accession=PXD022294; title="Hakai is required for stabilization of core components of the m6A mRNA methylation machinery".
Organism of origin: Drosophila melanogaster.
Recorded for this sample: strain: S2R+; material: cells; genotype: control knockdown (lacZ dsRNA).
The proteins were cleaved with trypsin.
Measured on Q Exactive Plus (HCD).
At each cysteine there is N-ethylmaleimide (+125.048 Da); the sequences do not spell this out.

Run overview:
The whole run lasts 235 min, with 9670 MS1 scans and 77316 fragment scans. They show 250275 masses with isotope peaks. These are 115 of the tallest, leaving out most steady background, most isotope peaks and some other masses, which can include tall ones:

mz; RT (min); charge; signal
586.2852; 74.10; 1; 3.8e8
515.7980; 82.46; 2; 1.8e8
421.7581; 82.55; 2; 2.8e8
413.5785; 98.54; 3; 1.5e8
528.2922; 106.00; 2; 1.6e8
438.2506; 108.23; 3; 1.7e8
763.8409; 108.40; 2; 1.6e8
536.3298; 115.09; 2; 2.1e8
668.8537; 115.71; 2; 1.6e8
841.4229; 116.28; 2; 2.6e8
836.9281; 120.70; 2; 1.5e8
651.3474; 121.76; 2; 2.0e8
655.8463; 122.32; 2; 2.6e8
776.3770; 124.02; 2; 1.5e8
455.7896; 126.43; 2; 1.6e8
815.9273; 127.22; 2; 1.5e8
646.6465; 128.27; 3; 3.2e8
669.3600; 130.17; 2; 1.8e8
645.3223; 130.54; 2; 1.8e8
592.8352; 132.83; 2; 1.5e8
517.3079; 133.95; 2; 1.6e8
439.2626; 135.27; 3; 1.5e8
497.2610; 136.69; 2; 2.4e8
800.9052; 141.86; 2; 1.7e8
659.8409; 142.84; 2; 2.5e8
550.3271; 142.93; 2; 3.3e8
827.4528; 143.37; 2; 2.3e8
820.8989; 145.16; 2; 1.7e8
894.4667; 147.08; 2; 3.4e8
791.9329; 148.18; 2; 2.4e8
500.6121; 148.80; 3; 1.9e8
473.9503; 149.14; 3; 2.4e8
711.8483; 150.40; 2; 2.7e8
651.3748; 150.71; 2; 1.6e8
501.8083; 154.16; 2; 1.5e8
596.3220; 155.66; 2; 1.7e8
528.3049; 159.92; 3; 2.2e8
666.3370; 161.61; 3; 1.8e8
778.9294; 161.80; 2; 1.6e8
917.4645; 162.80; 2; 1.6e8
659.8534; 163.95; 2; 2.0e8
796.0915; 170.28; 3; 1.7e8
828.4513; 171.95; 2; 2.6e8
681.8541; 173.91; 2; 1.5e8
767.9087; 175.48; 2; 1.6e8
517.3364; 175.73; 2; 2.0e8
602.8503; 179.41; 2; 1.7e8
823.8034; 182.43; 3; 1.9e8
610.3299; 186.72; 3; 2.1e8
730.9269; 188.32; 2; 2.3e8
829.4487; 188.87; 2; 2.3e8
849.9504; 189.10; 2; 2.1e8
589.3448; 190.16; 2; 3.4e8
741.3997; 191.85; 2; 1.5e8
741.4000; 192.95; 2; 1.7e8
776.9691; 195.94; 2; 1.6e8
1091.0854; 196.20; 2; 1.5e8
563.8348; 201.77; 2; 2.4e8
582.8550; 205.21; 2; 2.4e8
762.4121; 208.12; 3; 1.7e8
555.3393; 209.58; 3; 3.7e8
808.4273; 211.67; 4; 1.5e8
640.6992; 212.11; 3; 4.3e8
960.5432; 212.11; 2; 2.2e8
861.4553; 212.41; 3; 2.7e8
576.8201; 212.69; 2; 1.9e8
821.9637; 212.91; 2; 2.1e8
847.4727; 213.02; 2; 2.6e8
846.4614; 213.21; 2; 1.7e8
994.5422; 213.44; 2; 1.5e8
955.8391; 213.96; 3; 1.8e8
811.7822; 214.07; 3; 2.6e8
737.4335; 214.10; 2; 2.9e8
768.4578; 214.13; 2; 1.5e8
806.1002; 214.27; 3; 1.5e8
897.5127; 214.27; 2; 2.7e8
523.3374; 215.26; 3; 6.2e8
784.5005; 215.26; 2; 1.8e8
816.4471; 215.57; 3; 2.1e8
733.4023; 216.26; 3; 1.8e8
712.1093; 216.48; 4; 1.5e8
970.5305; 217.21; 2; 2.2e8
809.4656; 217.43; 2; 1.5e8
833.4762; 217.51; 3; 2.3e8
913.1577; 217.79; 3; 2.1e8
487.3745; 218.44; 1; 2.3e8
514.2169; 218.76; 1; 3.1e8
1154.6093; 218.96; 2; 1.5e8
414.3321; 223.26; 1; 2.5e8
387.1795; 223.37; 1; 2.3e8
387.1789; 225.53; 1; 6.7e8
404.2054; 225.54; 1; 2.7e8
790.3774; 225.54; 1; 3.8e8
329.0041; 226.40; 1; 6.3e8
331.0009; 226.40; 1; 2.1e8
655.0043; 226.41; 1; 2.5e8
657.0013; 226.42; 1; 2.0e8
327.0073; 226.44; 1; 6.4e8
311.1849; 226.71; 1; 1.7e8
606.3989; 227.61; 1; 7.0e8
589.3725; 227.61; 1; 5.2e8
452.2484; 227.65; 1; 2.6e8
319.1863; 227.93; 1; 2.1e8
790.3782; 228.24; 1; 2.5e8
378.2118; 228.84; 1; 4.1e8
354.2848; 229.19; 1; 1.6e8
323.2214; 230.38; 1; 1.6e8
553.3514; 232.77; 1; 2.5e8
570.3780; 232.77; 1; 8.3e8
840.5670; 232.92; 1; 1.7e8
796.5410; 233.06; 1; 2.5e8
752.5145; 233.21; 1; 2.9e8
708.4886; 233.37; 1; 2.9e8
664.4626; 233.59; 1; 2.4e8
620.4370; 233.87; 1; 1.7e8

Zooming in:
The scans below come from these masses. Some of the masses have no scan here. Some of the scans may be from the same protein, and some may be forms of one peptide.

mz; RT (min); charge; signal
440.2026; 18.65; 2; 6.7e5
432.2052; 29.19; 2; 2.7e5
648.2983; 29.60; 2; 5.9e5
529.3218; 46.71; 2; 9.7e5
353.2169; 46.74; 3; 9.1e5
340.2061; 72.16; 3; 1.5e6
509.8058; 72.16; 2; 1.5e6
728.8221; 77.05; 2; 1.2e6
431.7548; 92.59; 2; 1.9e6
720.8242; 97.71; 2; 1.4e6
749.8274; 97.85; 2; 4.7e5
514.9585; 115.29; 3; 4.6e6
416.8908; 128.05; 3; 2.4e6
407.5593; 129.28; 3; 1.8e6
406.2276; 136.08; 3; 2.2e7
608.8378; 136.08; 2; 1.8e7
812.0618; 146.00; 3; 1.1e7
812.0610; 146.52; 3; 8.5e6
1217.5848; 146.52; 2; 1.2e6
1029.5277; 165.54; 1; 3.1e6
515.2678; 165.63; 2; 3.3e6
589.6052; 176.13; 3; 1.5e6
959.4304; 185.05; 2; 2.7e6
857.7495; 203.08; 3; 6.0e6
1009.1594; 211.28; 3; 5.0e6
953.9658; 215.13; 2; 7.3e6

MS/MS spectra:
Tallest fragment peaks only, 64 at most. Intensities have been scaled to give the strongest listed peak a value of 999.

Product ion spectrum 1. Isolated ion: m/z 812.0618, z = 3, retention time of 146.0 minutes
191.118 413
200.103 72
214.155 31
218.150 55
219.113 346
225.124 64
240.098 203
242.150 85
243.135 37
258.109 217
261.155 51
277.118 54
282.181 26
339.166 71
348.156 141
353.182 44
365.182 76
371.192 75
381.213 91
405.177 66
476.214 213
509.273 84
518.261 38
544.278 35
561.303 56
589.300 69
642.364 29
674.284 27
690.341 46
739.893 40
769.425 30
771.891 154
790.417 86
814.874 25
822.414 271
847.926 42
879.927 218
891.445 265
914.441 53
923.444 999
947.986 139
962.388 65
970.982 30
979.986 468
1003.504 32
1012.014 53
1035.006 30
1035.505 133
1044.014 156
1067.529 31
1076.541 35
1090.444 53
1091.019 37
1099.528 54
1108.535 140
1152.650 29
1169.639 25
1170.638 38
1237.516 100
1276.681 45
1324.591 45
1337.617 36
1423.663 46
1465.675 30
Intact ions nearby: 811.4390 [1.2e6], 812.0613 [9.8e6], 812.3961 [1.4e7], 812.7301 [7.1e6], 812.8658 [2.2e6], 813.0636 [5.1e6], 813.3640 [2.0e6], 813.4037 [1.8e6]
Matches:
1. AFEQISDTGAM(+15.99)DRVQFIQYAK 99%
Protein: LP02352p (Dmel\CG18596, Q9VD22)
Interpreted peaks:
191.118 → a2
214.155 → internal QI-CO
218.150 → y2
219.113 → b2
240.098 → internal EQ-H2O
242.150 → internal QI
258.109 → internal EQ
277.118 → internal FE
348.156 → b3
353.182 → internal EQI-H2O
371.192 → internal EQI
381.213 → y3
405.177 → internal FEQ
476.214 → b4
509.273 → y4
518.261 → internal FEQI
561.303 → a5
589.300 → b5
739.893 → y13-CH4SO++
769.425 → y6
771.891 → y13++
790.417 → y14-CH4SO++
822.414 → y14++
847.926 → y15-CH4SO++
879.927 → y15++
891.445 → y16-CH4SO++
914.441 → y16-H2O++
923.444 → y16++
947.986 → y17-CH4SO++
970.982 → y17-H2O++
979.986 → y17++
1012.014 → y18-CH4SO++
1035.006 → y18-H2O++
1035.505 → y18-NH3++
1044.014 → y18++
1076.541 → y19-CH4SO++
1099.528 → y19-H2O++
1108.535 → y19++
1152.650 → y9

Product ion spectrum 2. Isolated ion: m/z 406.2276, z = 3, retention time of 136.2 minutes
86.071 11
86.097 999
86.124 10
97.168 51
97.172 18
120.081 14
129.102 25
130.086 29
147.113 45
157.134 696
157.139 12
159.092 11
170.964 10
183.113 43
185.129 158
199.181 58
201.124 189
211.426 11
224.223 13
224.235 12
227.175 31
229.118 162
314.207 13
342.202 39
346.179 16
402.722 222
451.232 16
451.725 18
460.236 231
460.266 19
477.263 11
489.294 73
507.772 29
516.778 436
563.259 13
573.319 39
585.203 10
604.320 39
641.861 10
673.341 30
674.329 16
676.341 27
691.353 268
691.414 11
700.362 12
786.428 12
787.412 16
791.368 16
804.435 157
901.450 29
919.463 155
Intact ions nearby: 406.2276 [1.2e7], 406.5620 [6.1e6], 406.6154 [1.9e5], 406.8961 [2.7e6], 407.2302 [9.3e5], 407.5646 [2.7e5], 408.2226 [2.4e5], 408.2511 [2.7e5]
Matches:
1. ALLDLSDRWK 99%
Protein: LP02352p (Dmel\CG18596, Q9VD22)
Interpreted peaks:
86.097 → immonium L/I
129.102 → y1-H2O
130.086 → y1-NH3
147.113 → y1
157.134 → a2
159.092 → immonium W
183.113 → internal LS-H2O
185.129 → b2
199.181 → internal LL-CO
201.124 → internal LS
227.175 → internal LL
229.118 → internal LD
342.202 → internal LLD
346.179 → y5++
402.722 → y6++
451.232 → y7-H2O++
451.725 → y7-NH3++
460.236 → y7++
489.294 → y3
507.772 → y8-H2O++
516.778 → y8++
573.319 → y9++
604.320 → y4
673.341 → y5-H2O
674.329 → y5-NH3
691.353 → y5
786.428 → y6-H2O
787.412 → y6-NH3
804.435 → y6
901.450 → y7-H2O
919.463 → y7

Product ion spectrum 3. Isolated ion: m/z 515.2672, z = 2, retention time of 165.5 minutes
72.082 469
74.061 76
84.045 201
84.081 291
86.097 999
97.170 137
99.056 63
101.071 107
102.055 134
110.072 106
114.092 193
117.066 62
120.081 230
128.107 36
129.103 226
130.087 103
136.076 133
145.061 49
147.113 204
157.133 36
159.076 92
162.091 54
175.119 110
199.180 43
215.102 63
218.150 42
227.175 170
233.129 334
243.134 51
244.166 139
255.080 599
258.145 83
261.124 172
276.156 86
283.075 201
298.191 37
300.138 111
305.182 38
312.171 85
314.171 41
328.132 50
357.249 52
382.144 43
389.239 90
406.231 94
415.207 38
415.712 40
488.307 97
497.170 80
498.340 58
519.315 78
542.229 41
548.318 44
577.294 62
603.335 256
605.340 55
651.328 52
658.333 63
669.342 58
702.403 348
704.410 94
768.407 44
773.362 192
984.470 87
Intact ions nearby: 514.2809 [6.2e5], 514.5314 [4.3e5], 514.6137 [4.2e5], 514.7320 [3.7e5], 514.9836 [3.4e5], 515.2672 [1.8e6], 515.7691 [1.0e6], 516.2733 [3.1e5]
Matches:
1. CVVDVLEK 99%
Protein: LP02352p (Dmel\CG18596, Q9VD22)
Interpreted peaks:
72.082 → immonium V
84.045 → immonium E-H2O
84.081 → immonium K-NH3
86.097 → immonium L/I
102.055 → immonium E
129.103 → y1-H2O
130.087 → y1-NH3
147.113 → y1
258.145 → y2-H2O
276.156 → y2
300.138 → a2
314.171 → internal VVD
328.132 → b2
389.239 → y3
488.307 → y4
542.229 → b4
603.335 → y5
702.403 → y6

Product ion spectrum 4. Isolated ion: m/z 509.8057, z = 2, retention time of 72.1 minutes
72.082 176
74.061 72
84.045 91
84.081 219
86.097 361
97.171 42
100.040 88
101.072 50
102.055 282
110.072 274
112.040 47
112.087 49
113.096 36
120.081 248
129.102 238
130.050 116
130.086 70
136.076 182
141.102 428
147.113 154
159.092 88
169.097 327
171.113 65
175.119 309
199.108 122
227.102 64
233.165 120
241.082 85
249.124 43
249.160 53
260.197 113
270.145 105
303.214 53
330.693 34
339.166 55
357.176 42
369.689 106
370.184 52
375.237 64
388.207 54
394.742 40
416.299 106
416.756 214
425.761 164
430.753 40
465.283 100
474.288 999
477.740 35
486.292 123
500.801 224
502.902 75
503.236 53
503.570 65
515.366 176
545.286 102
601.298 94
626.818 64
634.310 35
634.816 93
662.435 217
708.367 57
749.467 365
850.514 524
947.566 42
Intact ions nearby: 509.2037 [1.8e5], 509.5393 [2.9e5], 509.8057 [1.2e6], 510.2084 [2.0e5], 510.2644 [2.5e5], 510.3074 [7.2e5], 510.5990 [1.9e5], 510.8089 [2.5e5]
Matches:
1. APTSFVIKR 99%
Protein: LP02352p (Dmel\CG18596, Q9VD22)
Interpreted peaks:
72.082 → immonium V
74.061 → immonium T
84.081 → immonium K-NH3
86.097 → immonium L/I
112.087 → immonium R-NH3
120.081 → immonium F
141.102 → a2
169.097 → b2
171.113 → internal PT-CO
175.119 → y1
199.108 → internal PT
270.145 → b3
303.214 → y2
339.166 → b4-H2O
357.176 → b4
375.237 → y6++
416.299 → y3
416.756 → y7-H2O++
425.761 → y7++
465.283 → y8-H2O++
474.288 → y8++
500.801 → precursor-H2O++
515.366 → y4
662.435 → y5
749.467 → y6
850.514 → y7
947.566 → y8

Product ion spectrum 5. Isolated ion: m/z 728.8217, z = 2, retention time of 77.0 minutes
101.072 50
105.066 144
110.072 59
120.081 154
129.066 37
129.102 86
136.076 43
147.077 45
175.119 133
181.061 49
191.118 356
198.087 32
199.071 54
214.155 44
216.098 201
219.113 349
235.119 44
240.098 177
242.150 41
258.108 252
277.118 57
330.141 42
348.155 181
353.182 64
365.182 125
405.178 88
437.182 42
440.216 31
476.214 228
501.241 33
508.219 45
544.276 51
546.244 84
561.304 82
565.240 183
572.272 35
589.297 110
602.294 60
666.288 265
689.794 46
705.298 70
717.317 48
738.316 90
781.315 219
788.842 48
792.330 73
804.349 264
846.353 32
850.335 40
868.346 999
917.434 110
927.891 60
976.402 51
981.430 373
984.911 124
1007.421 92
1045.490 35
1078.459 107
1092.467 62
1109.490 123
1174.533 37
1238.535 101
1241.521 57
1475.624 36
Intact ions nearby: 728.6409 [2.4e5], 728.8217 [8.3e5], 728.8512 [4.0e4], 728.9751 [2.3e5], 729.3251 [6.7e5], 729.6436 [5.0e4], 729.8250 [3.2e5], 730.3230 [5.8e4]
Compared with scan 1, the neutral mass is about 977.53 Da lighter. Shared peaks include that scan's b2, b3, b4 and b5. Moved by the same mass: that scan's y9 to 175.119 (y1 here).
Matches:
1. AFEQISDTGAM(+15.99)DR 99%
Protein: LP02352p (Dmel\CG18596, Q9VD22)
Interpreted peaks:
101.072 → immonium Q
120.081 → immonium F
129.066 → internal GA
175.119 → y1
191.118 → a2
214.155 → internal QI-CO
219.113 → b2
240.098 → internal EQ-H2O
242.150 → internal QI
258.108 → internal EQ
277.118 → internal FE
330.141 → b3-H2O
348.155 → b3
405.178 → internal FEQ
437.182 → y3
476.214 → b4
501.241 → y5-CH4SO
508.219 → y4
546.244 → y10-H2O++
561.304 → a5
565.240 → y5
572.272 → b5-NH3
589.297 → b5
666.288 → y6
717.317 → y7-CH4SO
781.315 → y7
804.349 → y8-CH4SO
850.335 → y8-H2O
868.346 → y8
917.434 → y9-CH4SO
981.430 → y9
1045.490 → y10-CH4SO
1092.467 → y10-NH3
1109.490 → y10
1174.533 → y11-CH4SO
1238.535 → y11

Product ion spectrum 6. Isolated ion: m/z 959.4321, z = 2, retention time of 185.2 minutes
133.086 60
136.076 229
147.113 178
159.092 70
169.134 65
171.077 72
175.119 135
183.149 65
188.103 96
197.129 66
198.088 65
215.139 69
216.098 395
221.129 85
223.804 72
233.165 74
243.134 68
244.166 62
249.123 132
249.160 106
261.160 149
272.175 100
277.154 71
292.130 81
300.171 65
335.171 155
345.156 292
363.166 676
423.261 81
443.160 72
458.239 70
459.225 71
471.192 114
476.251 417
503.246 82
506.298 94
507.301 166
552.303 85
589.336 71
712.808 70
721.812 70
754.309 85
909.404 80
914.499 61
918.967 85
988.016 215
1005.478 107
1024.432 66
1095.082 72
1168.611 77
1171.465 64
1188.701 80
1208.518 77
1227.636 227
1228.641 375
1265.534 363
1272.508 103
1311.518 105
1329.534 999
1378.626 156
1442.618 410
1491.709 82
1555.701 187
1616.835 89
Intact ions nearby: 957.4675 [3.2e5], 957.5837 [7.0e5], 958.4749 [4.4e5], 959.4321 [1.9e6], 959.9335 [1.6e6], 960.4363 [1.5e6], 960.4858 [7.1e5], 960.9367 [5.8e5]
Matches:
1. NTFLLGTM(+15.99)DCEEYIK 99%
Protein: LP02352p (Dmel\CG18596, Q9VD22)
Interpreted peaks:
136.076 → immonium Y
147.113 → y1
188.103 → a2
198.088 → b2-H2O
216.098 → b2
221.129 → internal TF-CO
233.165 → internal FL-CO
249.123 → internal TF
249.160 → internal YI-CO
261.160 → internal FL
277.154 → internal YI
335.171 → a3
345.156 → b3-H2O
363.166 → b3
423.261 → y3
458.239 → b4-H2O
459.225 → b4-NH3
476.251 → b4
552.303 → y4
589.336 → b5
712.808 → y11-H2O++
721.812 → y11++
909.404 → y6
1024.432 → y7
1171.465 → y8
1208.518 → y9-CH4SO
1265.534 → y10-CH4SO
1272.508 → y9
1311.518 → y10-H2O
1329.534 → y10
1378.626 → y11-CH4SO
1442.618 → y11
1491.709 → y12-CH4SO
1555.701 → y12

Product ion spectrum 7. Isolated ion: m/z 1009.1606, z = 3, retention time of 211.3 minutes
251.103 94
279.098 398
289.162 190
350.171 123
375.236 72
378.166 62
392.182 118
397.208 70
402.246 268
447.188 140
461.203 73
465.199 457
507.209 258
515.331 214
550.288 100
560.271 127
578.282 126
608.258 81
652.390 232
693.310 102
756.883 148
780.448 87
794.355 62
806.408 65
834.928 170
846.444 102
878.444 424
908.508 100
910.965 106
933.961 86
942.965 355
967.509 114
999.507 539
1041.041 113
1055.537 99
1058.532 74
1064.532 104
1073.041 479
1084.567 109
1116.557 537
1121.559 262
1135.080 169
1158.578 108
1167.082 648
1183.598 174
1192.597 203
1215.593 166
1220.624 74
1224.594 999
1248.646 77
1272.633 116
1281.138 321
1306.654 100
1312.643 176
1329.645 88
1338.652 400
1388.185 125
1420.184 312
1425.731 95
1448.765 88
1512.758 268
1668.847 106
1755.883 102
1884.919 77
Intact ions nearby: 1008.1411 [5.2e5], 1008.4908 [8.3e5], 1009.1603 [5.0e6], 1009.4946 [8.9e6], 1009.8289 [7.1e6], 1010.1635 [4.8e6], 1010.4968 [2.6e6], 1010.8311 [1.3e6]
Matches:
1. SVYDLDTSFLESGVSLEQM(+15.99)QQHLLNR 99%
Protein: LP02352p (Dmel\CG18596, Q9VD22)
Interpreted peaks:
251.103 → internal YD-CO
279.098 → internal YD
289.162 → y2
350.171 → b3
378.166 → internal VYD
392.182 → internal YDL
402.246 → y3
447.188 → b4-H2O
465.199 → b4
507.209 → internal YDLD
515.331 → y4
550.288 → a5
560.271 → b5-H2O
578.282 → b5
652.390 → y5
693.310 → b6
756.883 → y12++
780.448 → y6
794.355 → b7
834.928 → y14++
846.444 → y15-CH4SO++
878.444 → y15++
908.508 → y7
910.965 → y16-CH4SO++
933.961 → y16-H2O++
942.965 → y16++
967.509 → y17-CH4SO++
999.507 → y17++
1041.041 → y18-CH4SO++
1055.537 → y8
1064.532 → y18-NH3++
1073.041 → y18++
1116.557 → y19++
1135.080 → y20-CH4SO++
1158.578 → y20-NH3++
1167.082 → y20++
1183.598 → y9
1192.597 → y21-CH4SO++
1215.593 → y21-H2O++
1224.594 → y21++
1248.646 → y10-CH4SO
1272.633 → y22-NH3++
1281.138 → y22++
1306.654 → y23-CH4SO++
1312.643 → y10
1329.645 → y23-H2O++
1338.652 → y23++
1388.185 → y24-CH4SO++
1420.184 → y24++
1425.731 → y11
1448.765 → y12-CH4SO
1512.758 → y12
1668.847 → y14
1755.883 → y15
1884.919 → y16

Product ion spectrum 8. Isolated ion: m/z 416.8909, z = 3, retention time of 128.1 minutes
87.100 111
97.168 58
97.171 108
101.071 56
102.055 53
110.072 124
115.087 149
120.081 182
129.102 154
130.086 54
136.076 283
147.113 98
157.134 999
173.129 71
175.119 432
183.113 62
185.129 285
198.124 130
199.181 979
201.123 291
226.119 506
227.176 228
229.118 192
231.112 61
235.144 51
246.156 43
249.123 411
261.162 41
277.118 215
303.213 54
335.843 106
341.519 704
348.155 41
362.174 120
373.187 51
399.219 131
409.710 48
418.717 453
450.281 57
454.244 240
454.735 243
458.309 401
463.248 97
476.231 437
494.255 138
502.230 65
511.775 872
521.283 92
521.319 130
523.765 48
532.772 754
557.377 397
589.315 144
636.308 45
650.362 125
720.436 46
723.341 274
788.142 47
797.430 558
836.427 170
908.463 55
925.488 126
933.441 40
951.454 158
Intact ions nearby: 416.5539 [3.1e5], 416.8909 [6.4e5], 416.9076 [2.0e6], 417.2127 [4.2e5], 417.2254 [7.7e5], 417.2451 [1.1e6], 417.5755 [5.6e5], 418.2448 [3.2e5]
Relative to scan 2, the neutral mass is about 31.99 Da heavier. Shared peaks include that scan's b2 and y1. Moved by the same mass, divided by the ion's charge: scan 2's y3 to 521.283, y4 to 636.308, y5 to 723.341, y5++ to 362.174, y6 to 836.427.
Matches:
1. ALLDLSDRW(+31.99)K 90%
Protein: LP02352p (Dmel\CG18596, Q9VD22)
Interpreted peaks:
129.102 → y1-H2O
130.086 → y1-NH3
147.113 → y1
157.134 → a2
185.129 → b2
348.155 → y2-NH3
362.174 → y5++
409.710 → y6-H2O++
418.717 → y6++
476.231 → y7++
521.283 → y3
523.765 → y8-H2O++
532.772 → y8++
589.315 → y9++
636.308 → y4
723.341 → y5
836.427 → y6
933.441 → y7-H2O
951.454 → y7

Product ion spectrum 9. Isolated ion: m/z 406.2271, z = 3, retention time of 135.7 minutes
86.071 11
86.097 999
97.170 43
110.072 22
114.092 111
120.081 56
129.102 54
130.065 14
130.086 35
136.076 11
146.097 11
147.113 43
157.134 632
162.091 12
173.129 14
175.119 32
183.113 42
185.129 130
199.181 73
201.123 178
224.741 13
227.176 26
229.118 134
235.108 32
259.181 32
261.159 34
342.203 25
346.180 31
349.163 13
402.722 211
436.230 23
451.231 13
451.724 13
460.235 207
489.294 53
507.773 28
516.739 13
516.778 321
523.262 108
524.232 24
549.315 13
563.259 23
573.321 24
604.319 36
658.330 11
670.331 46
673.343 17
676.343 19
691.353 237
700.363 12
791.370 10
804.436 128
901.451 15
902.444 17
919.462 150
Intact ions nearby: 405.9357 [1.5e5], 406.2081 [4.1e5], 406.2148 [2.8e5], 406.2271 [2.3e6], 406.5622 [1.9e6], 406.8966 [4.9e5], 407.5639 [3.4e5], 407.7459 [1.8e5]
Same precursor as scan 2 and at about the same time. Shared peaks include that scan's y5, y5++, y6, y6++, y7, y7++, y8++ and y9++.
Matches:
1. ALLDLSDRWK 99%
Protein: LP02352p (Dmel\CG18596, Q9VD22)
Interpreted peaks:
86.097 → immonium L/I
129.102 → y1-H2O
130.086 → y1-NH3
147.113 → y1
157.134 → a2
173.129 → internal LS-CO
183.113 → internal LS-H2O
185.129 → b2
199.181 → internal LL-CO
201.123 → internal LS
227.176 → internal LL
229.118 → internal LD
342.203 → internal LLD
346.180 → y5++
402.722 → y6++
451.231 → y7-H2O++
451.724 → y7-NH3++
460.235 → y7++
489.294 → y3
507.773 → y8-H2O++
516.778 → y8++
573.321 → y9++
604.319 → y4
673.343 → y5-H2O
691.353 → y5
804.436 → y6
901.451 → y7-H2O
902.444 → y7-NH3
919.462 → y7

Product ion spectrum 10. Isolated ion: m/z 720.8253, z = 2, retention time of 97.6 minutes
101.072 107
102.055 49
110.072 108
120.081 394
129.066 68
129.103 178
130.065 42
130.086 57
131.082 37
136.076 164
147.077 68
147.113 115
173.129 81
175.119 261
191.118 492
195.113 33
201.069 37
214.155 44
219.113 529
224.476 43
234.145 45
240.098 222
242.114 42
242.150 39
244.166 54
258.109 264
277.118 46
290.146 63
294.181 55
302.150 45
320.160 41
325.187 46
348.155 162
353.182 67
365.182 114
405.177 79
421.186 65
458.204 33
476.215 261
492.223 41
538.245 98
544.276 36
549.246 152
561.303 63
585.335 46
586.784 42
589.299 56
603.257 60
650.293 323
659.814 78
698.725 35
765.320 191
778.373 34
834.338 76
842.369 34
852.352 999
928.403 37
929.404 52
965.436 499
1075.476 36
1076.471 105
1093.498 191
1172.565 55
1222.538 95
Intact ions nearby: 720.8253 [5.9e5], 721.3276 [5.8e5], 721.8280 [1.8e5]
Compared with scan 5, this peptide measures about 15.99 Da lighter. Recurring here: that scan's b2, b3, b4, b5 and y1. Moved by the same mass: scan 5's y3 to 421.186, y4 to 492.223, y5 to 549.246, y6 to 650.293, y7 to 765.320.
Matches:
1. AFEQISDTGAMDR 99%
Protein: LP02352p (Dmel\CG18596, Q9VD22)
Interpreted peaks:
101.072 → immonium Q
102.055 → immonium E
120.081 → immonium F
129.066 → internal GA
175.119 → y1
191.118 → a2
214.155 → internal QI-CO
219.113 → b2
240.098 → internal EQ-H2O
242.150 → internal QI
258.109 → internal EQ
277.118 → internal FE
290.146 → y2
320.160 → a3
348.155 → b3
405.177 → internal FEQ
421.186 → y3
458.204 → b4-H2O
476.215 → b4
492.223 → y4
538.245 → y10-H2O++
549.246 → y5
561.303 → a5
589.299 → b5
603.257 → y11-NH3++
650.293 → y6
765.320 → y7
834.338 → y8-H2O
852.352 → y8
965.436 → y9
1075.476 → y10-H2O
1076.471 → y10-NH3
1093.498 → y10
1222.538 → y11

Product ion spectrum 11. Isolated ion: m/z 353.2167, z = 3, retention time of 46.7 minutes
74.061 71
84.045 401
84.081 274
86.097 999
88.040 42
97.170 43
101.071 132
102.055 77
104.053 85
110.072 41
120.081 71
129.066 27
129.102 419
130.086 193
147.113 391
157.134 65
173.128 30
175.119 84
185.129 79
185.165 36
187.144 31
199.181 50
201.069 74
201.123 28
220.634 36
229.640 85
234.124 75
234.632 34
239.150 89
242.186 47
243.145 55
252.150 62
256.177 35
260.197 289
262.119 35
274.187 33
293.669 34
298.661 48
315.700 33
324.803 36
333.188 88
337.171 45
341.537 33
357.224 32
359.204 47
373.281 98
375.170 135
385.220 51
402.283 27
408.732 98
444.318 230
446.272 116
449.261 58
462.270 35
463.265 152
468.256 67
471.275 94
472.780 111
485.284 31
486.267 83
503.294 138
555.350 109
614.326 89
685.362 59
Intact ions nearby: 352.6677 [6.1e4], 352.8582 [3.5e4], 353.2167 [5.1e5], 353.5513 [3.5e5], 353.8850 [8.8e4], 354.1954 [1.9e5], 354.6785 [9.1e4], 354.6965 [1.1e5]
Matches:
1. VRETQAILK 98%
Protein: LP02352p (Dmel\CG18596, Q9VD22)
Interpreted peaks:
74.061 → y1++
84.045 → immonium E-H2O
84.081 → immonium K-NH3
86.097 → immonium L/I
101.071 → immonium Q
102.055 → immonium E
120.081 → b2-NH3++
129.102 → y1-H2O
130.086 → y1-NH3
147.113 → y1
157.134 → internal AI-CO
185.129 → internal AI
187.144 → y3++
234.632 → b4-H2O++
239.150 → b2-NH3
242.186 → y2-H2O
256.177 → b2
260.197 → y2
298.661 → b5-H2O++
357.224 → a3
373.281 → y3
385.220 → b3
444.318 → y4
468.256 → b4-H2O
471.275 → y8-NH3++
486.267 → b4
555.350 → y5-NH3
614.326 → b5
685.362 → b6

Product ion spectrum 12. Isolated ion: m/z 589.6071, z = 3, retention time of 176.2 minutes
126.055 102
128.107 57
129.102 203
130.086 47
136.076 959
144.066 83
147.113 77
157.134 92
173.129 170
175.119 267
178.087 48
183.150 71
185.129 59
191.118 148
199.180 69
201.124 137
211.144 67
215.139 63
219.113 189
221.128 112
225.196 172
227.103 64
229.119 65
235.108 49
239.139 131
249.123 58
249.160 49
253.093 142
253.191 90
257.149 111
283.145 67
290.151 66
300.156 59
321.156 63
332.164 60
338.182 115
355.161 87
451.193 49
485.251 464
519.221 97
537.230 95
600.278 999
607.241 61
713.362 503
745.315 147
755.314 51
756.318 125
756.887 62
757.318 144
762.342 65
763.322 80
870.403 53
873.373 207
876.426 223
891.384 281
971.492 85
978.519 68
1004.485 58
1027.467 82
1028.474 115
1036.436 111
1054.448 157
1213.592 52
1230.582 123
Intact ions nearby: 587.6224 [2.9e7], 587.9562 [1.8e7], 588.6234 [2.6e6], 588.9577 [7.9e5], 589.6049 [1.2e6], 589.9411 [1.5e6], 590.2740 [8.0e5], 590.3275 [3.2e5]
Matches:
1. (+42.01)-ELDHPEQYLDFYR 60%
2. anything else 40%
Protein: LP02352p (Dmel\CG18596, Q9VD22), if the peptide is right
Interpreted peaks:
136.076 → immonium Y
144.066 → a1
175.119 → y1
201.124 → internal LD-CO
227.103 → internal PE
229.119 → internal LD
253.093 → internal DH
257.149 → a2
321.156 → y2-NH3
338.182 → y2
355.161 → internal PEQ
485.251 → y3
519.221 → b4-H2O
537.230 → b4
600.278 → y4
713.362 → y5
745.315 → b6-H2O
763.322 → b6
873.373 → b7-H2O
876.426 → y6
891.384 → b7
1004.485 → y7
1036.436 → b8-H2O
1054.448 → b8
1230.582 → y9

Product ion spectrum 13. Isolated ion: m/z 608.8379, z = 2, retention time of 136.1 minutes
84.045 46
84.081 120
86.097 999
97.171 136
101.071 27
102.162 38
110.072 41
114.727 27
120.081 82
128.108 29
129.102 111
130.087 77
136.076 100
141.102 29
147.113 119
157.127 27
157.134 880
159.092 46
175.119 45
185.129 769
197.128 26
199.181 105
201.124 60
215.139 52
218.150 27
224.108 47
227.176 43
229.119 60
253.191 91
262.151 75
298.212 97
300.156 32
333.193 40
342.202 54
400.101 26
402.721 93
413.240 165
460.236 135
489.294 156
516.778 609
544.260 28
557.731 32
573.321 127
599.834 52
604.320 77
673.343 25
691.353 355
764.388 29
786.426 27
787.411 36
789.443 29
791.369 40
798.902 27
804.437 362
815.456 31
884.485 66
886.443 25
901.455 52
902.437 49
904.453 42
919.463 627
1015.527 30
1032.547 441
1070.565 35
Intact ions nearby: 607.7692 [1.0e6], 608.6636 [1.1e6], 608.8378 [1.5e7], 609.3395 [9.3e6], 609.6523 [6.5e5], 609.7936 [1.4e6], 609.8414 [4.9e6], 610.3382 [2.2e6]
The same neutral mass as scan 2, at another charge and at about the same time. The peaks in common include that scan's y4, y5, y6, y6++, y7, y7++, y8++ and y9++.
Matches:
1. ALLDLSDRWK 99%
Protein: LP02352p (Dmel\CG18596, Q9VD22)
Interpreted peaks:
84.081 → immonium K-NH3
86.097 → immonium L/I
129.102 → y1-H2O
130.087 → y1-NH3
147.113 → y1
157.134 → a2
159.092 → immonium W
185.129 → b2
199.181 → internal LL-CO
201.124 → internal LS
227.176 → internal LL
229.119 → internal LD
298.212 → b3
333.193 → y2
342.202 → internal LLD
402.721 → y6++
413.240 → b4
460.236 → y7++
489.294 → y3
516.778 → y8++
573.321 → y9++
599.834 → precursor-H2O++
604.320 → y4
673.343 → y5-H2O
691.353 → y5
786.426 → y6-H2O
787.411 → y6-NH3
804.437 → y6
884.485 → b8
901.455 → y7-H2O
902.437 → y7-NH3
919.463 → y7
1015.527 → y8-NH3
1032.547 → y8
1070.565 → b9

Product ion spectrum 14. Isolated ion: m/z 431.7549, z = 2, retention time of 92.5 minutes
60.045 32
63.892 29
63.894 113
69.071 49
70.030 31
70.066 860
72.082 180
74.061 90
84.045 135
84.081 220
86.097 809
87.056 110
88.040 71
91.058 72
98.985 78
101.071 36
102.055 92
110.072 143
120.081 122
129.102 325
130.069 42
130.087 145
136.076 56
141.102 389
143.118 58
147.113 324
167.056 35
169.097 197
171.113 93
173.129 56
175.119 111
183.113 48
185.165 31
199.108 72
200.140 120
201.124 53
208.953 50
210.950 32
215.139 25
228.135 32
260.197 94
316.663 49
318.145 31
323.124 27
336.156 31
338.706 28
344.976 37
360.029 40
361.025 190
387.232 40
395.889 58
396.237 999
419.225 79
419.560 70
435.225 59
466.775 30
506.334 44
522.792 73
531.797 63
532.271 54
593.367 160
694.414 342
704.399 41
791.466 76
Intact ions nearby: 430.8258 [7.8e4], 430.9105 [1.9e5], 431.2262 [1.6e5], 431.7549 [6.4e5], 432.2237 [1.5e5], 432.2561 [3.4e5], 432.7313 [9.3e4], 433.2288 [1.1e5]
Compared with scan 4, this peptide measures about 156.10 Da lighter. Recurring here: that scan's b2. Shifted by that mass: that scan's y2 to 147.113 (y1 here), y3 to 260.197 (y2 here), y5 to 506.334 (y4 here), y6 to 593.367 (y5 here), y7 to 694.414 (y6 here).
Matches:
1. APTSFVIK 99%
Protein: LP02352p (Dmel\CG18596, Q9VD22)
Interpreted peaks:
60.045 → immonium S
70.066 → immonium P
72.082 → immonium V
74.061 → immonium T
84.081 → immonium K-NH3
86.097 → immonium L/I
120.081 → immonium F
129.102 → y1-H2O
130.087 → y1-NH3
141.102 → a2
147.113 → y1
169.097 → b2
171.113 → internal PT-CO
199.108 → internal PT
260.197 → y2
318.145 → internal TSF-H2O
336.156 → internal TSF
338.706 → y6-H2O++
387.232 → y7-H2O++
396.237 → y7++
435.225 → internal TSFV
506.334 → y4
593.367 → y5
694.414 → y6
791.466 → y7

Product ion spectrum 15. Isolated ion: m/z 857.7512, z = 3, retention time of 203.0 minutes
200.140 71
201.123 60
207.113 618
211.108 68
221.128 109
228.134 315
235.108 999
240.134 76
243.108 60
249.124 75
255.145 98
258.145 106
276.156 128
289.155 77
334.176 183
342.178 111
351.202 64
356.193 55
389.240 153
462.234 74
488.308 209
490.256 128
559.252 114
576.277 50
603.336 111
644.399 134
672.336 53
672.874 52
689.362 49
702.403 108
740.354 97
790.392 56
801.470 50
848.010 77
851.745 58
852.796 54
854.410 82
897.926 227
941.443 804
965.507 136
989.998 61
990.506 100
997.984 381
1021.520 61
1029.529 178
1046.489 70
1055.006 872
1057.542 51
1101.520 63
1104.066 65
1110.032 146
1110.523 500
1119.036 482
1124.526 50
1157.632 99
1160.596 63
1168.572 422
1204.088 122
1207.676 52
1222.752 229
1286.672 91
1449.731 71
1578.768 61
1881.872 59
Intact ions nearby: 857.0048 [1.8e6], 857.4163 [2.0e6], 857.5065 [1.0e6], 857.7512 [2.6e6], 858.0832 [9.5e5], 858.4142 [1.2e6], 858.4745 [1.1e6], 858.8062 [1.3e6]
Matches:
1. YAVQNLSSEEYEKCVVDVLEK with an M+1 precursor 99%
Protein: LP02352p (Dmel\CG18596, Q9VD22)
Interpreted peaks:
200.140 → internal VQ-CO
201.123 → internal LS
207.113 → a2
228.134 → internal VQ
235.108 → b2
243.108 → internal QN
258.145 → y2-H2O
276.156 → y2
334.176 → b3
342.178 → internal VQN
356.193 → internal QNL
389.240 → y3
462.234 → b4
488.308 → y4
559.252 → b5-NH3
576.277 → b5
603.336 → y5
672.336 → b6-NH3
689.362 → b6
702.403 → y6
801.470 → y7
851.745 → precursor-NH3+++
854.410 → y13++
897.926 → y14++
941.443 → y15++
997.984 → y16++
1029.529 → y8
1046.489 → y17-NH3++
1055.006 → y17++
1110.032 → y18-H2O++
1110.523 → y18-NH3++
1119.036 → y18++
1157.632 → y9
1168.572 → y19++
1204.088 → y20++
1286.672 → y10
1449.731 → y11
1578.768 → y12
1881.872 → y15

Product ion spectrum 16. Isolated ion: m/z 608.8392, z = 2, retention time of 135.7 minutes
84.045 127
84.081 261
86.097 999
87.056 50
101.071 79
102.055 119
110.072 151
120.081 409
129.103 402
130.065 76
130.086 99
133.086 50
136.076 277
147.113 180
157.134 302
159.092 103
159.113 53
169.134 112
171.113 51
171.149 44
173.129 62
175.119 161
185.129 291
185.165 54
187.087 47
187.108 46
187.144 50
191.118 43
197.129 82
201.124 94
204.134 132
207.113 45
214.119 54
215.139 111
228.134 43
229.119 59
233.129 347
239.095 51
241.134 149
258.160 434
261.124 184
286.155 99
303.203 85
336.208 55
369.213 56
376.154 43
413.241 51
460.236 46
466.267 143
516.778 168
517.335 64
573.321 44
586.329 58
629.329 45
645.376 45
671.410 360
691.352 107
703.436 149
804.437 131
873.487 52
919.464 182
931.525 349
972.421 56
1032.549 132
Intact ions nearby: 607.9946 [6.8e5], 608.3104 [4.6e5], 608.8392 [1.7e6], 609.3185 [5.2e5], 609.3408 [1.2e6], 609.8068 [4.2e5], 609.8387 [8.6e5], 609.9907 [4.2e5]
Same precursor as scan 13 and at about the same time. Shared peaks include scan 13's y1, y5, y6, y7, y7++, y8, y8++ and y9++.
Matches:
1. ALLDLSDRWK 99%
Protein: LP02352p (Dmel\CG18596, Q9VD22)
Interpreted peaks:
84.081 → immonium K-NH3
86.097 → immonium L/I
129.103 → y1-H2O
130.086 → y1-NH3
147.113 → y1
157.134 → a2
159.092 → immonium W
185.129 → b2
413.241 → b4
460.236 → y7++
516.778 → y8++
573.321 → y9++
691.352 → y5
804.437 → y6
919.464 → y7
1032.549 → y8

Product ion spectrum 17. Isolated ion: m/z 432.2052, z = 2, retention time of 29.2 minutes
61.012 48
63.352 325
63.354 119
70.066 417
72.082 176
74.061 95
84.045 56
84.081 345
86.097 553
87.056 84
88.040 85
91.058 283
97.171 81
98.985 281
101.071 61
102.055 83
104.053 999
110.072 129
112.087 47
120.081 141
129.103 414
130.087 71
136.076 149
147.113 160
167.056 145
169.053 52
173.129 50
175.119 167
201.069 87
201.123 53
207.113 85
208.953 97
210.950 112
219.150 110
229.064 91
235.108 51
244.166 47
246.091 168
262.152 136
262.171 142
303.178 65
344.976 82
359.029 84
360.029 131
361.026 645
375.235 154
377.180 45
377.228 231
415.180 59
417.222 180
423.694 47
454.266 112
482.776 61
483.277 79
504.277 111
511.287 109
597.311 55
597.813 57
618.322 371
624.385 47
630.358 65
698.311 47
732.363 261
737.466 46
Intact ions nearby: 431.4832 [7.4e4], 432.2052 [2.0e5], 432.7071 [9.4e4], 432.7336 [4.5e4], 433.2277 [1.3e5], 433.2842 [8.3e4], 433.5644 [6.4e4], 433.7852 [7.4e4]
Matches:
1. MNNELSR 99%
Protein: LP02352p (Dmel\CG18596, Q9VD22)
Interpreted peaks:
84.045 → immonium E-H2O
86.097 → immonium L/I
87.056 → immonium N
102.055 → immonium E
104.053 → immonium M
112.087 → immonium R-NH3
175.119 → y1
229.064 → b2-NH3
246.091 → b2
262.152 → y2
375.235 → y3
423.694 → precursor-NH3++
504.277 → y4
618.322 → y5
732.363 → y6

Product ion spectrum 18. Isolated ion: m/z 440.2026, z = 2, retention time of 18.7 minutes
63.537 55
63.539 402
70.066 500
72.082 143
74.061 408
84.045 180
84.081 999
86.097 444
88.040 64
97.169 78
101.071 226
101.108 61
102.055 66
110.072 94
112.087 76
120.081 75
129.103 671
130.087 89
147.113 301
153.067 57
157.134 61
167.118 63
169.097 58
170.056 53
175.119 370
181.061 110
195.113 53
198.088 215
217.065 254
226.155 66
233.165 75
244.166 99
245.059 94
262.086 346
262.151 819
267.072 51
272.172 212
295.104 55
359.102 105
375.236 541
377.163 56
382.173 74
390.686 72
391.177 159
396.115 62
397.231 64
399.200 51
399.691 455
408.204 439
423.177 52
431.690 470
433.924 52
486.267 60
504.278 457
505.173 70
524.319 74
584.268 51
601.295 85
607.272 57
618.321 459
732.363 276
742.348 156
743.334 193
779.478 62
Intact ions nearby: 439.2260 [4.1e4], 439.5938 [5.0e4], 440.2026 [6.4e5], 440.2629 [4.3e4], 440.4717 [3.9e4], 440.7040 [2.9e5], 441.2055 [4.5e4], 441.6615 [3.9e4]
Compared with scan 17, the neutral mass is about 15.99 Da heavier. Shared peaks include that scan's y1, y2, y3, y4, y5 and y6. Shifted by that mass: that scan's b2 to 262.086.
Matches:
1. M(+15.99)NNELSR 99%
Protein: LP02352p (Dmel\CG18596, Q9VD22)
Interpreted peaks:
84.045 → immonium E-H2O
86.097 → immonium L/I
102.055 → immonium E
112.087 → immonium R-NH3
175.119 → y1
198.088 → b2-CH4SO
245.059 → b2-NH3
262.086 → b2
262.151 → y2
359.102 → b3-NH3
375.236 → y3
408.204 → precursor-CH4SO++
431.690 → precursor-NH3++
486.267 → y4-H2O
504.278 → y4
505.173 → b4
601.295 → y5-NH3
618.321 → y5
732.363 → y6

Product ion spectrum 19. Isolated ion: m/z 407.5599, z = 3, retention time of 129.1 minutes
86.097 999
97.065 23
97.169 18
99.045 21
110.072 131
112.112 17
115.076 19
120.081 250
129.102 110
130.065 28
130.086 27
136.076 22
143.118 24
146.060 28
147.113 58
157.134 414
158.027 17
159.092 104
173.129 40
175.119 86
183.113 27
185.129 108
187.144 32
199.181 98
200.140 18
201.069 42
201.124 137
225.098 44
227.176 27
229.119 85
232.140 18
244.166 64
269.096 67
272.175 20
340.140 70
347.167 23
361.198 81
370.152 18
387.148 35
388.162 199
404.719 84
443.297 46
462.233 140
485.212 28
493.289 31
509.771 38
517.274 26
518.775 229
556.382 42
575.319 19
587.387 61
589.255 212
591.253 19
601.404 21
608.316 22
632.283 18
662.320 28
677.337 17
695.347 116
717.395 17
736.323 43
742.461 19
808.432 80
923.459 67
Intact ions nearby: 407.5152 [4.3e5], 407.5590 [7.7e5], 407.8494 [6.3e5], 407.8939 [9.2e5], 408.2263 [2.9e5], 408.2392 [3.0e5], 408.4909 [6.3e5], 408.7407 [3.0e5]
Against scan 16, this peptide measures about 3.99 Da heavier. Shared peaks include that scan's b2 and y1. Moved by the same mass, divided by the ion's charge: that scan's y5 to 695.347, y6 to 808.432, y7 to 923.459, y7++ to 462.233, y8++ to 518.775.
Matches:
1. ALLDLSDRW(+3.99)K 90%
Protein: LP02352p (Dmel\CG18596, Q9VD22)
Interpreted peaks:
86.097 → immonium L/I
129.102 → y1-H2O
130.086 → y1-NH3
147.113 → y1
157.134 → a2
159.092 → immonium W
173.129 → internal LS-CO
183.113 → internal LS-H2O
185.129 → b2
199.181 → internal LL-CO
201.124 → internal LS
227.176 → internal LL
229.119 → internal LD
404.719 → y6++
462.233 → y7++
493.289 → y3
509.771 → y8-H2O++
518.775 → y8++
575.319 → y9++
608.316 → y4
677.337 → y5-H2O
695.347 → y5
808.432 → y6
923.459 → y7

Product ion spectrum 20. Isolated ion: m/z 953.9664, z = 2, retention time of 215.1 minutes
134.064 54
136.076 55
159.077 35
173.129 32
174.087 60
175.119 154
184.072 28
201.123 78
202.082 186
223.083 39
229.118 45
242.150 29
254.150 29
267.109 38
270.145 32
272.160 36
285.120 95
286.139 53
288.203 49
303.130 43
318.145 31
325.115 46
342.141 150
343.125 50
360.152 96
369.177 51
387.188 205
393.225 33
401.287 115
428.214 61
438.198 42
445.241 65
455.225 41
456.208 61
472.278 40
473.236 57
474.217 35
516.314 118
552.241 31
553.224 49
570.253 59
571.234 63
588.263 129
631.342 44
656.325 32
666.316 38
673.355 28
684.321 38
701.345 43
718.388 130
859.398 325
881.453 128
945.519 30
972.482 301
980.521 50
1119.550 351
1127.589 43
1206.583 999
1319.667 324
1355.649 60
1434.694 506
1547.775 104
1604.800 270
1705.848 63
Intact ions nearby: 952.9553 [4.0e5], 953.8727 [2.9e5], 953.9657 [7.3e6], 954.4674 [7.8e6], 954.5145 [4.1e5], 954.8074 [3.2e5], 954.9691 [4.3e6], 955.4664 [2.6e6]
Matches:
1. NSTGLDISFICDDLLR 99%
Protein: LP02352p (Dmel\CG18596, Q9VD22)
Interpreted peaks:
159.077 → internal TG
173.129 → internal IS-CO
174.087 → a2
175.119 → y1
184.072 → b2-H2O
201.123 → internal IS
202.082 → b2
229.118 → internal LD
254.150 → internal TGL-H2O
272.160 → internal TGL
285.120 → b3-H2O
286.139 → internal GLD
288.203 → y2
303.130 → b3
342.141 → b4-H2O
343.125 → b4-NH3
360.152 → b4
387.188 → internal TGLD
401.287 → y3
445.241 → a5
455.225 → b5-H2O
456.208 → b5-NH3
473.236 → b5
516.314 → y4
570.253 → b6-H2O
571.234 → b6-NH3
588.263 → b6
631.342 → y5
673.355 → a7
684.321 → b7-NH3
701.345 → b7
859.398 → y6
972.482 → y7
1119.550 → y8
1206.583 → y9
1319.667 → y10
1434.694 → y11
1547.775 → y12
1604.800 → y13
1705.848 → y14

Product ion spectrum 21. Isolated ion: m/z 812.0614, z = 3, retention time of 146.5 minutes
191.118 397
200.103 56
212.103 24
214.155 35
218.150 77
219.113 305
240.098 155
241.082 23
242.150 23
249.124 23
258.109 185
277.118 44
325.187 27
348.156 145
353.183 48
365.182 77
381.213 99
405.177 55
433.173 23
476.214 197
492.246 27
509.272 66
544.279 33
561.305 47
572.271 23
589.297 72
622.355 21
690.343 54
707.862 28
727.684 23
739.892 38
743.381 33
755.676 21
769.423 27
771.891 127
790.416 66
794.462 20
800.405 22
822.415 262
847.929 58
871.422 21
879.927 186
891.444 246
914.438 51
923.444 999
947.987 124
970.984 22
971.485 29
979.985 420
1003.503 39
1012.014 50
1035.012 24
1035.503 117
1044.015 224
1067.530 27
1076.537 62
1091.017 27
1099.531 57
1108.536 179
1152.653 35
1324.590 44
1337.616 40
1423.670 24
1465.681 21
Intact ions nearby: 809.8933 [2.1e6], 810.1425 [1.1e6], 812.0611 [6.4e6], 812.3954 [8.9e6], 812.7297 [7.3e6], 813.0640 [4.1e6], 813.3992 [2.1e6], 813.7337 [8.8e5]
Same precursor as scan 1 and at about the same time. Shared peaks include scan 1's y9, y13++, y14++, y15++, y16++, y17++, y18++ and y19++.
Matches:
1. AFEQISDTGAM(+15.99)DRVQFIQYAK 99%
Protein: LP02352p (Dmel\CG18596, Q9VD22)
Interpreted peaks:
191.118 → a2
214.155 → internal QI-CO
218.150 → y2
219.113 → b2
240.098 → internal EQ-H2O
242.150 → internal QI
249.124 → internal FE-CO
258.109 → internal EQ
277.118 → internal FE
348.156 → b3
381.213 → y3
405.177 → internal FEQ
476.214 → b4
492.246 → y4-NH3
509.272 → y4
561.305 → a5
572.271 → b5-NH3
589.297 → b5
622.355 → y5
707.862 → y11++
739.892 → y13-CH4SO++
743.381 → y12++
769.423 → y6
771.891 → y13++
790.416 → y14-CH4SO++
822.415 → y14++
847.929 → y15-CH4SO++
871.422 → y15-NH3++
879.927 → y15++
891.444 → y16-CH4SO++
914.438 → y16-H2O++
923.444 → y16++
947.987 → y17-CH4SO++
970.984 → y17-H2O++
971.485 → y17-H2O++ 13C
979.985 → y17++
1012.014 → y18-CH4SO++
1035.012 → y18-H2O++
1035.503 → y18-NH3++
1044.015 → y18++
1076.537 → y19-CH4SO++
1099.531 → y19-H2O++
1108.536 → y19++
1152.653 → y9

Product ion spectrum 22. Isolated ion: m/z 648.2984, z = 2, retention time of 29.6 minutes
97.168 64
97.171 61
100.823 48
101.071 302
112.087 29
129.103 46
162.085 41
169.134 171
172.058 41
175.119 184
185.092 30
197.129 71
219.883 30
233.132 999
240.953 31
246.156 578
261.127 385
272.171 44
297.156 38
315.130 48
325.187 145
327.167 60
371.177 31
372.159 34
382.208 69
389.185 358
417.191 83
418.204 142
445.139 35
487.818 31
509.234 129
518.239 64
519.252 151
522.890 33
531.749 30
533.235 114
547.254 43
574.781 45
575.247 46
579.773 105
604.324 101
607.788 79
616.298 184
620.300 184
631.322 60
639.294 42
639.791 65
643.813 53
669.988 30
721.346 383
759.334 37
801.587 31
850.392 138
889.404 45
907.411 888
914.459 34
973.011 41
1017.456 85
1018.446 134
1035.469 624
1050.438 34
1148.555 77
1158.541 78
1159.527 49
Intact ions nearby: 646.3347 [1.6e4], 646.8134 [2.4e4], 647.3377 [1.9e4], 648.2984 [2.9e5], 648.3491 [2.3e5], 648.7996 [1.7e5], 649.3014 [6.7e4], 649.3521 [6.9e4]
Matches:
1. M(+15.99)LQGETTTGDAR 99%
Protein: LP02352p (Dmel\CG18596, Q9VD22)
Interpreted peaks:
101.071 → immonium Q
112.087 → immonium R-NH3
175.119 → y1
197.129 → b2-CH4SO
233.132 → a2
246.156 → y2
261.127 → b2
315.130 → internal QGE
325.187 → b3-CH4SO
371.177 → b3-H2O
372.159 → b3-NH3
382.208 → b4-CH4SO
389.185 → b3
418.204 → y4
509.234 → y10-H2O++
518.239 → y10++
519.252 → y5
547.254 → a5
574.781 → y11++
575.247 → b5
616.298 → precursor-CH4SO++
620.300 → y6
639.294 → precursor-H2O++
639.791 → precursor-NH3++
721.346 → y7
759.334 → b7-H2O
850.392 → y8
889.404 → y9-H2O
907.411 → y9
1017.456 → y10-H2O
1018.446 → y10-NH3
1035.469 → y10
1050.438 → b10
1148.555 → y11

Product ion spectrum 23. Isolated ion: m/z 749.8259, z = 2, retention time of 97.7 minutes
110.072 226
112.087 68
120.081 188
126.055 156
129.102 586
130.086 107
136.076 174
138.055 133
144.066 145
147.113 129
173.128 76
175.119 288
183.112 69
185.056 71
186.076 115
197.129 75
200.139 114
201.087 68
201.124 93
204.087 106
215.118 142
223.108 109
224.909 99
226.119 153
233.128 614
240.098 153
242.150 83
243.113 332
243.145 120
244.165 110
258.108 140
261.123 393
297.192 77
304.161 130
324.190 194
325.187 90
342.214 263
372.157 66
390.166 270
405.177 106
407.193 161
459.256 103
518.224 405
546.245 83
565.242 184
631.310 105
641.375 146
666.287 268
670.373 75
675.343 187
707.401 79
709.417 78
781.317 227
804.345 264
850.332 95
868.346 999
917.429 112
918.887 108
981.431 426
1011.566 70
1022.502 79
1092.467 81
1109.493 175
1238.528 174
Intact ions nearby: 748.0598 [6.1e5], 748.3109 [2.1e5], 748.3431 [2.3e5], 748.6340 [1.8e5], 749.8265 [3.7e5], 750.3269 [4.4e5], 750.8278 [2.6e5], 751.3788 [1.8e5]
Against scan 5, the neutral mass is about 42.01 Da heavier. The peaks in common include scan 5's y1, y5, y6, y7, y8, y9, y10 and y11. Moved by the same mass: that scan's b2 to 261.123, b3 to 390.166, b4 to 518.224, b5 to 631.310.
Matches:
1. (+42.01)-AFEQISDTGAM(+15.99)DR 85%
2. anything else 15%
Protein: LP02352p (Dmel\CG18596, Q9VD22)
Interpreted peaks:
112.087 → immonium R-NH3
120.081 → immonium F
173.128 → internal IS-CO
175.119 → y1
183.112 → internal IS-H2O
201.124 → internal IS
233.128 → a2
240.098 → internal EQ-H2O
242.150 → internal QI
243.113 → b2-H2O
258.108 → internal EQ
261.123 → b2
372.157 → b3-H2O
390.166 → b3
405.177 → internal FEQ
518.224 → b4
546.245 → y10-H2O++
565.242 → y5
631.310 → b5
666.287 → y6
781.317 → y7
804.345 → y8-CH4SO
850.332 → y8-H2O
868.346 → y8
917.429 → y9-CH4SO
981.431 → y9
1092.467 → y10-NH3
1109.493 → y10
1238.528 → y11

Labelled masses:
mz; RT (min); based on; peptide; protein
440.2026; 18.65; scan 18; M(+15.99)NNELSR; LP02352p (Q9VD22)
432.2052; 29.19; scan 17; MNNELSR; LP02352p (Q9VD22)
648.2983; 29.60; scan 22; M(+15.99)LQGETTTGDAR; LP02352p (Q9VD22)
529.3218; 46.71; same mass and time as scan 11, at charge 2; VRETQAILK; LP02352p (Q9VD22)
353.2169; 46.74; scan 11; VRETQAILK; LP02352p (Q9VD22)
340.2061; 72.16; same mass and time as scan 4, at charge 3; APTSFVIKR; LP02352p (Q9VD22)
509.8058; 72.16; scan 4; APTSFVIKR; LP02352p (Q9VD22)
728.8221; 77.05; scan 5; AFEQISDTGAM(+15.99)DR; LP02352p (Q9VD22)
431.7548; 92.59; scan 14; APTSFVIK; LP02352p (Q9VD22)
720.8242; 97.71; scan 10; AFEQISDTGAMDR; LP02352p (Q9VD22)
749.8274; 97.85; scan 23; (+42.01)-AFEQISDTGAM(+15.99)DR; LP02352p (Q9VD22)
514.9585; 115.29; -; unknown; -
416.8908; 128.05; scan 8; ALLDLSDRW(+31.99)K; LP02352p (Q9VD22)
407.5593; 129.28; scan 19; ALLDLSDRW(+3.99)K; LP02352p (Q9VD22)
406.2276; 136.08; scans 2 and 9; ALLDLSDRWK; LP02352p (Q9VD22)
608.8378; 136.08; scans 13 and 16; ALLDLSDRWK; LP02352p (Q9VD22)
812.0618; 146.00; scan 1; AFEQISDTGAM(+15.99)DRVQFIQYAK; LP02352p (Q9VD22)
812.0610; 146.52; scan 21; AFEQISDTGAM(+15.99)DRVQFIQYAK; LP02352p (Q9VD22)
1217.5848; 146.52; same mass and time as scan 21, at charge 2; AFEQISDTGAM(+15.99)DRVQFIQYAK; LP02352p (Q9VD22)
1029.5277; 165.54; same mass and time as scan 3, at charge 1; CVVDVLEK; LP02352p (Q9VD22)
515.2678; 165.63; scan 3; CVVDVLEK; LP02352p (Q9VD22)
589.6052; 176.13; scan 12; (+42.01)-ELDHPEQYLDFYR (uncertain); LP02352p (Q9VD22), if the peptide is right
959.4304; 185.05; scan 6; NTFLLGTM(+15.99)DCEEYIK; LP02352p (Q9VD22)
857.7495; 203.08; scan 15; YAVQNLSSEEYEKCVVDVLEK with an M+1 precursor; LP02352p (Q9VD22)
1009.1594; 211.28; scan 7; SVYDLDTSFLESGVSLEQM(+15.99)QQHLLNR; LP02352p (Q9VD22)
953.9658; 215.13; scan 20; NSTGLDISFICDDLLR; LP02352p (Q9VD22)

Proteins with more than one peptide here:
- Scans 1, 2, 3, 4, 5, 6, 7, 8, 9, 10, 11, 13, 14, 15, 16, 17, 18, 19, 20, 21, 22 and 23: 13 peptides of LP02352p (Dmel\CG18596, Q9VD22). These scans cover residues 497-522, 604-669, 673-716 and 737-746 of its 1136 residues. Scan 12 may belong here too.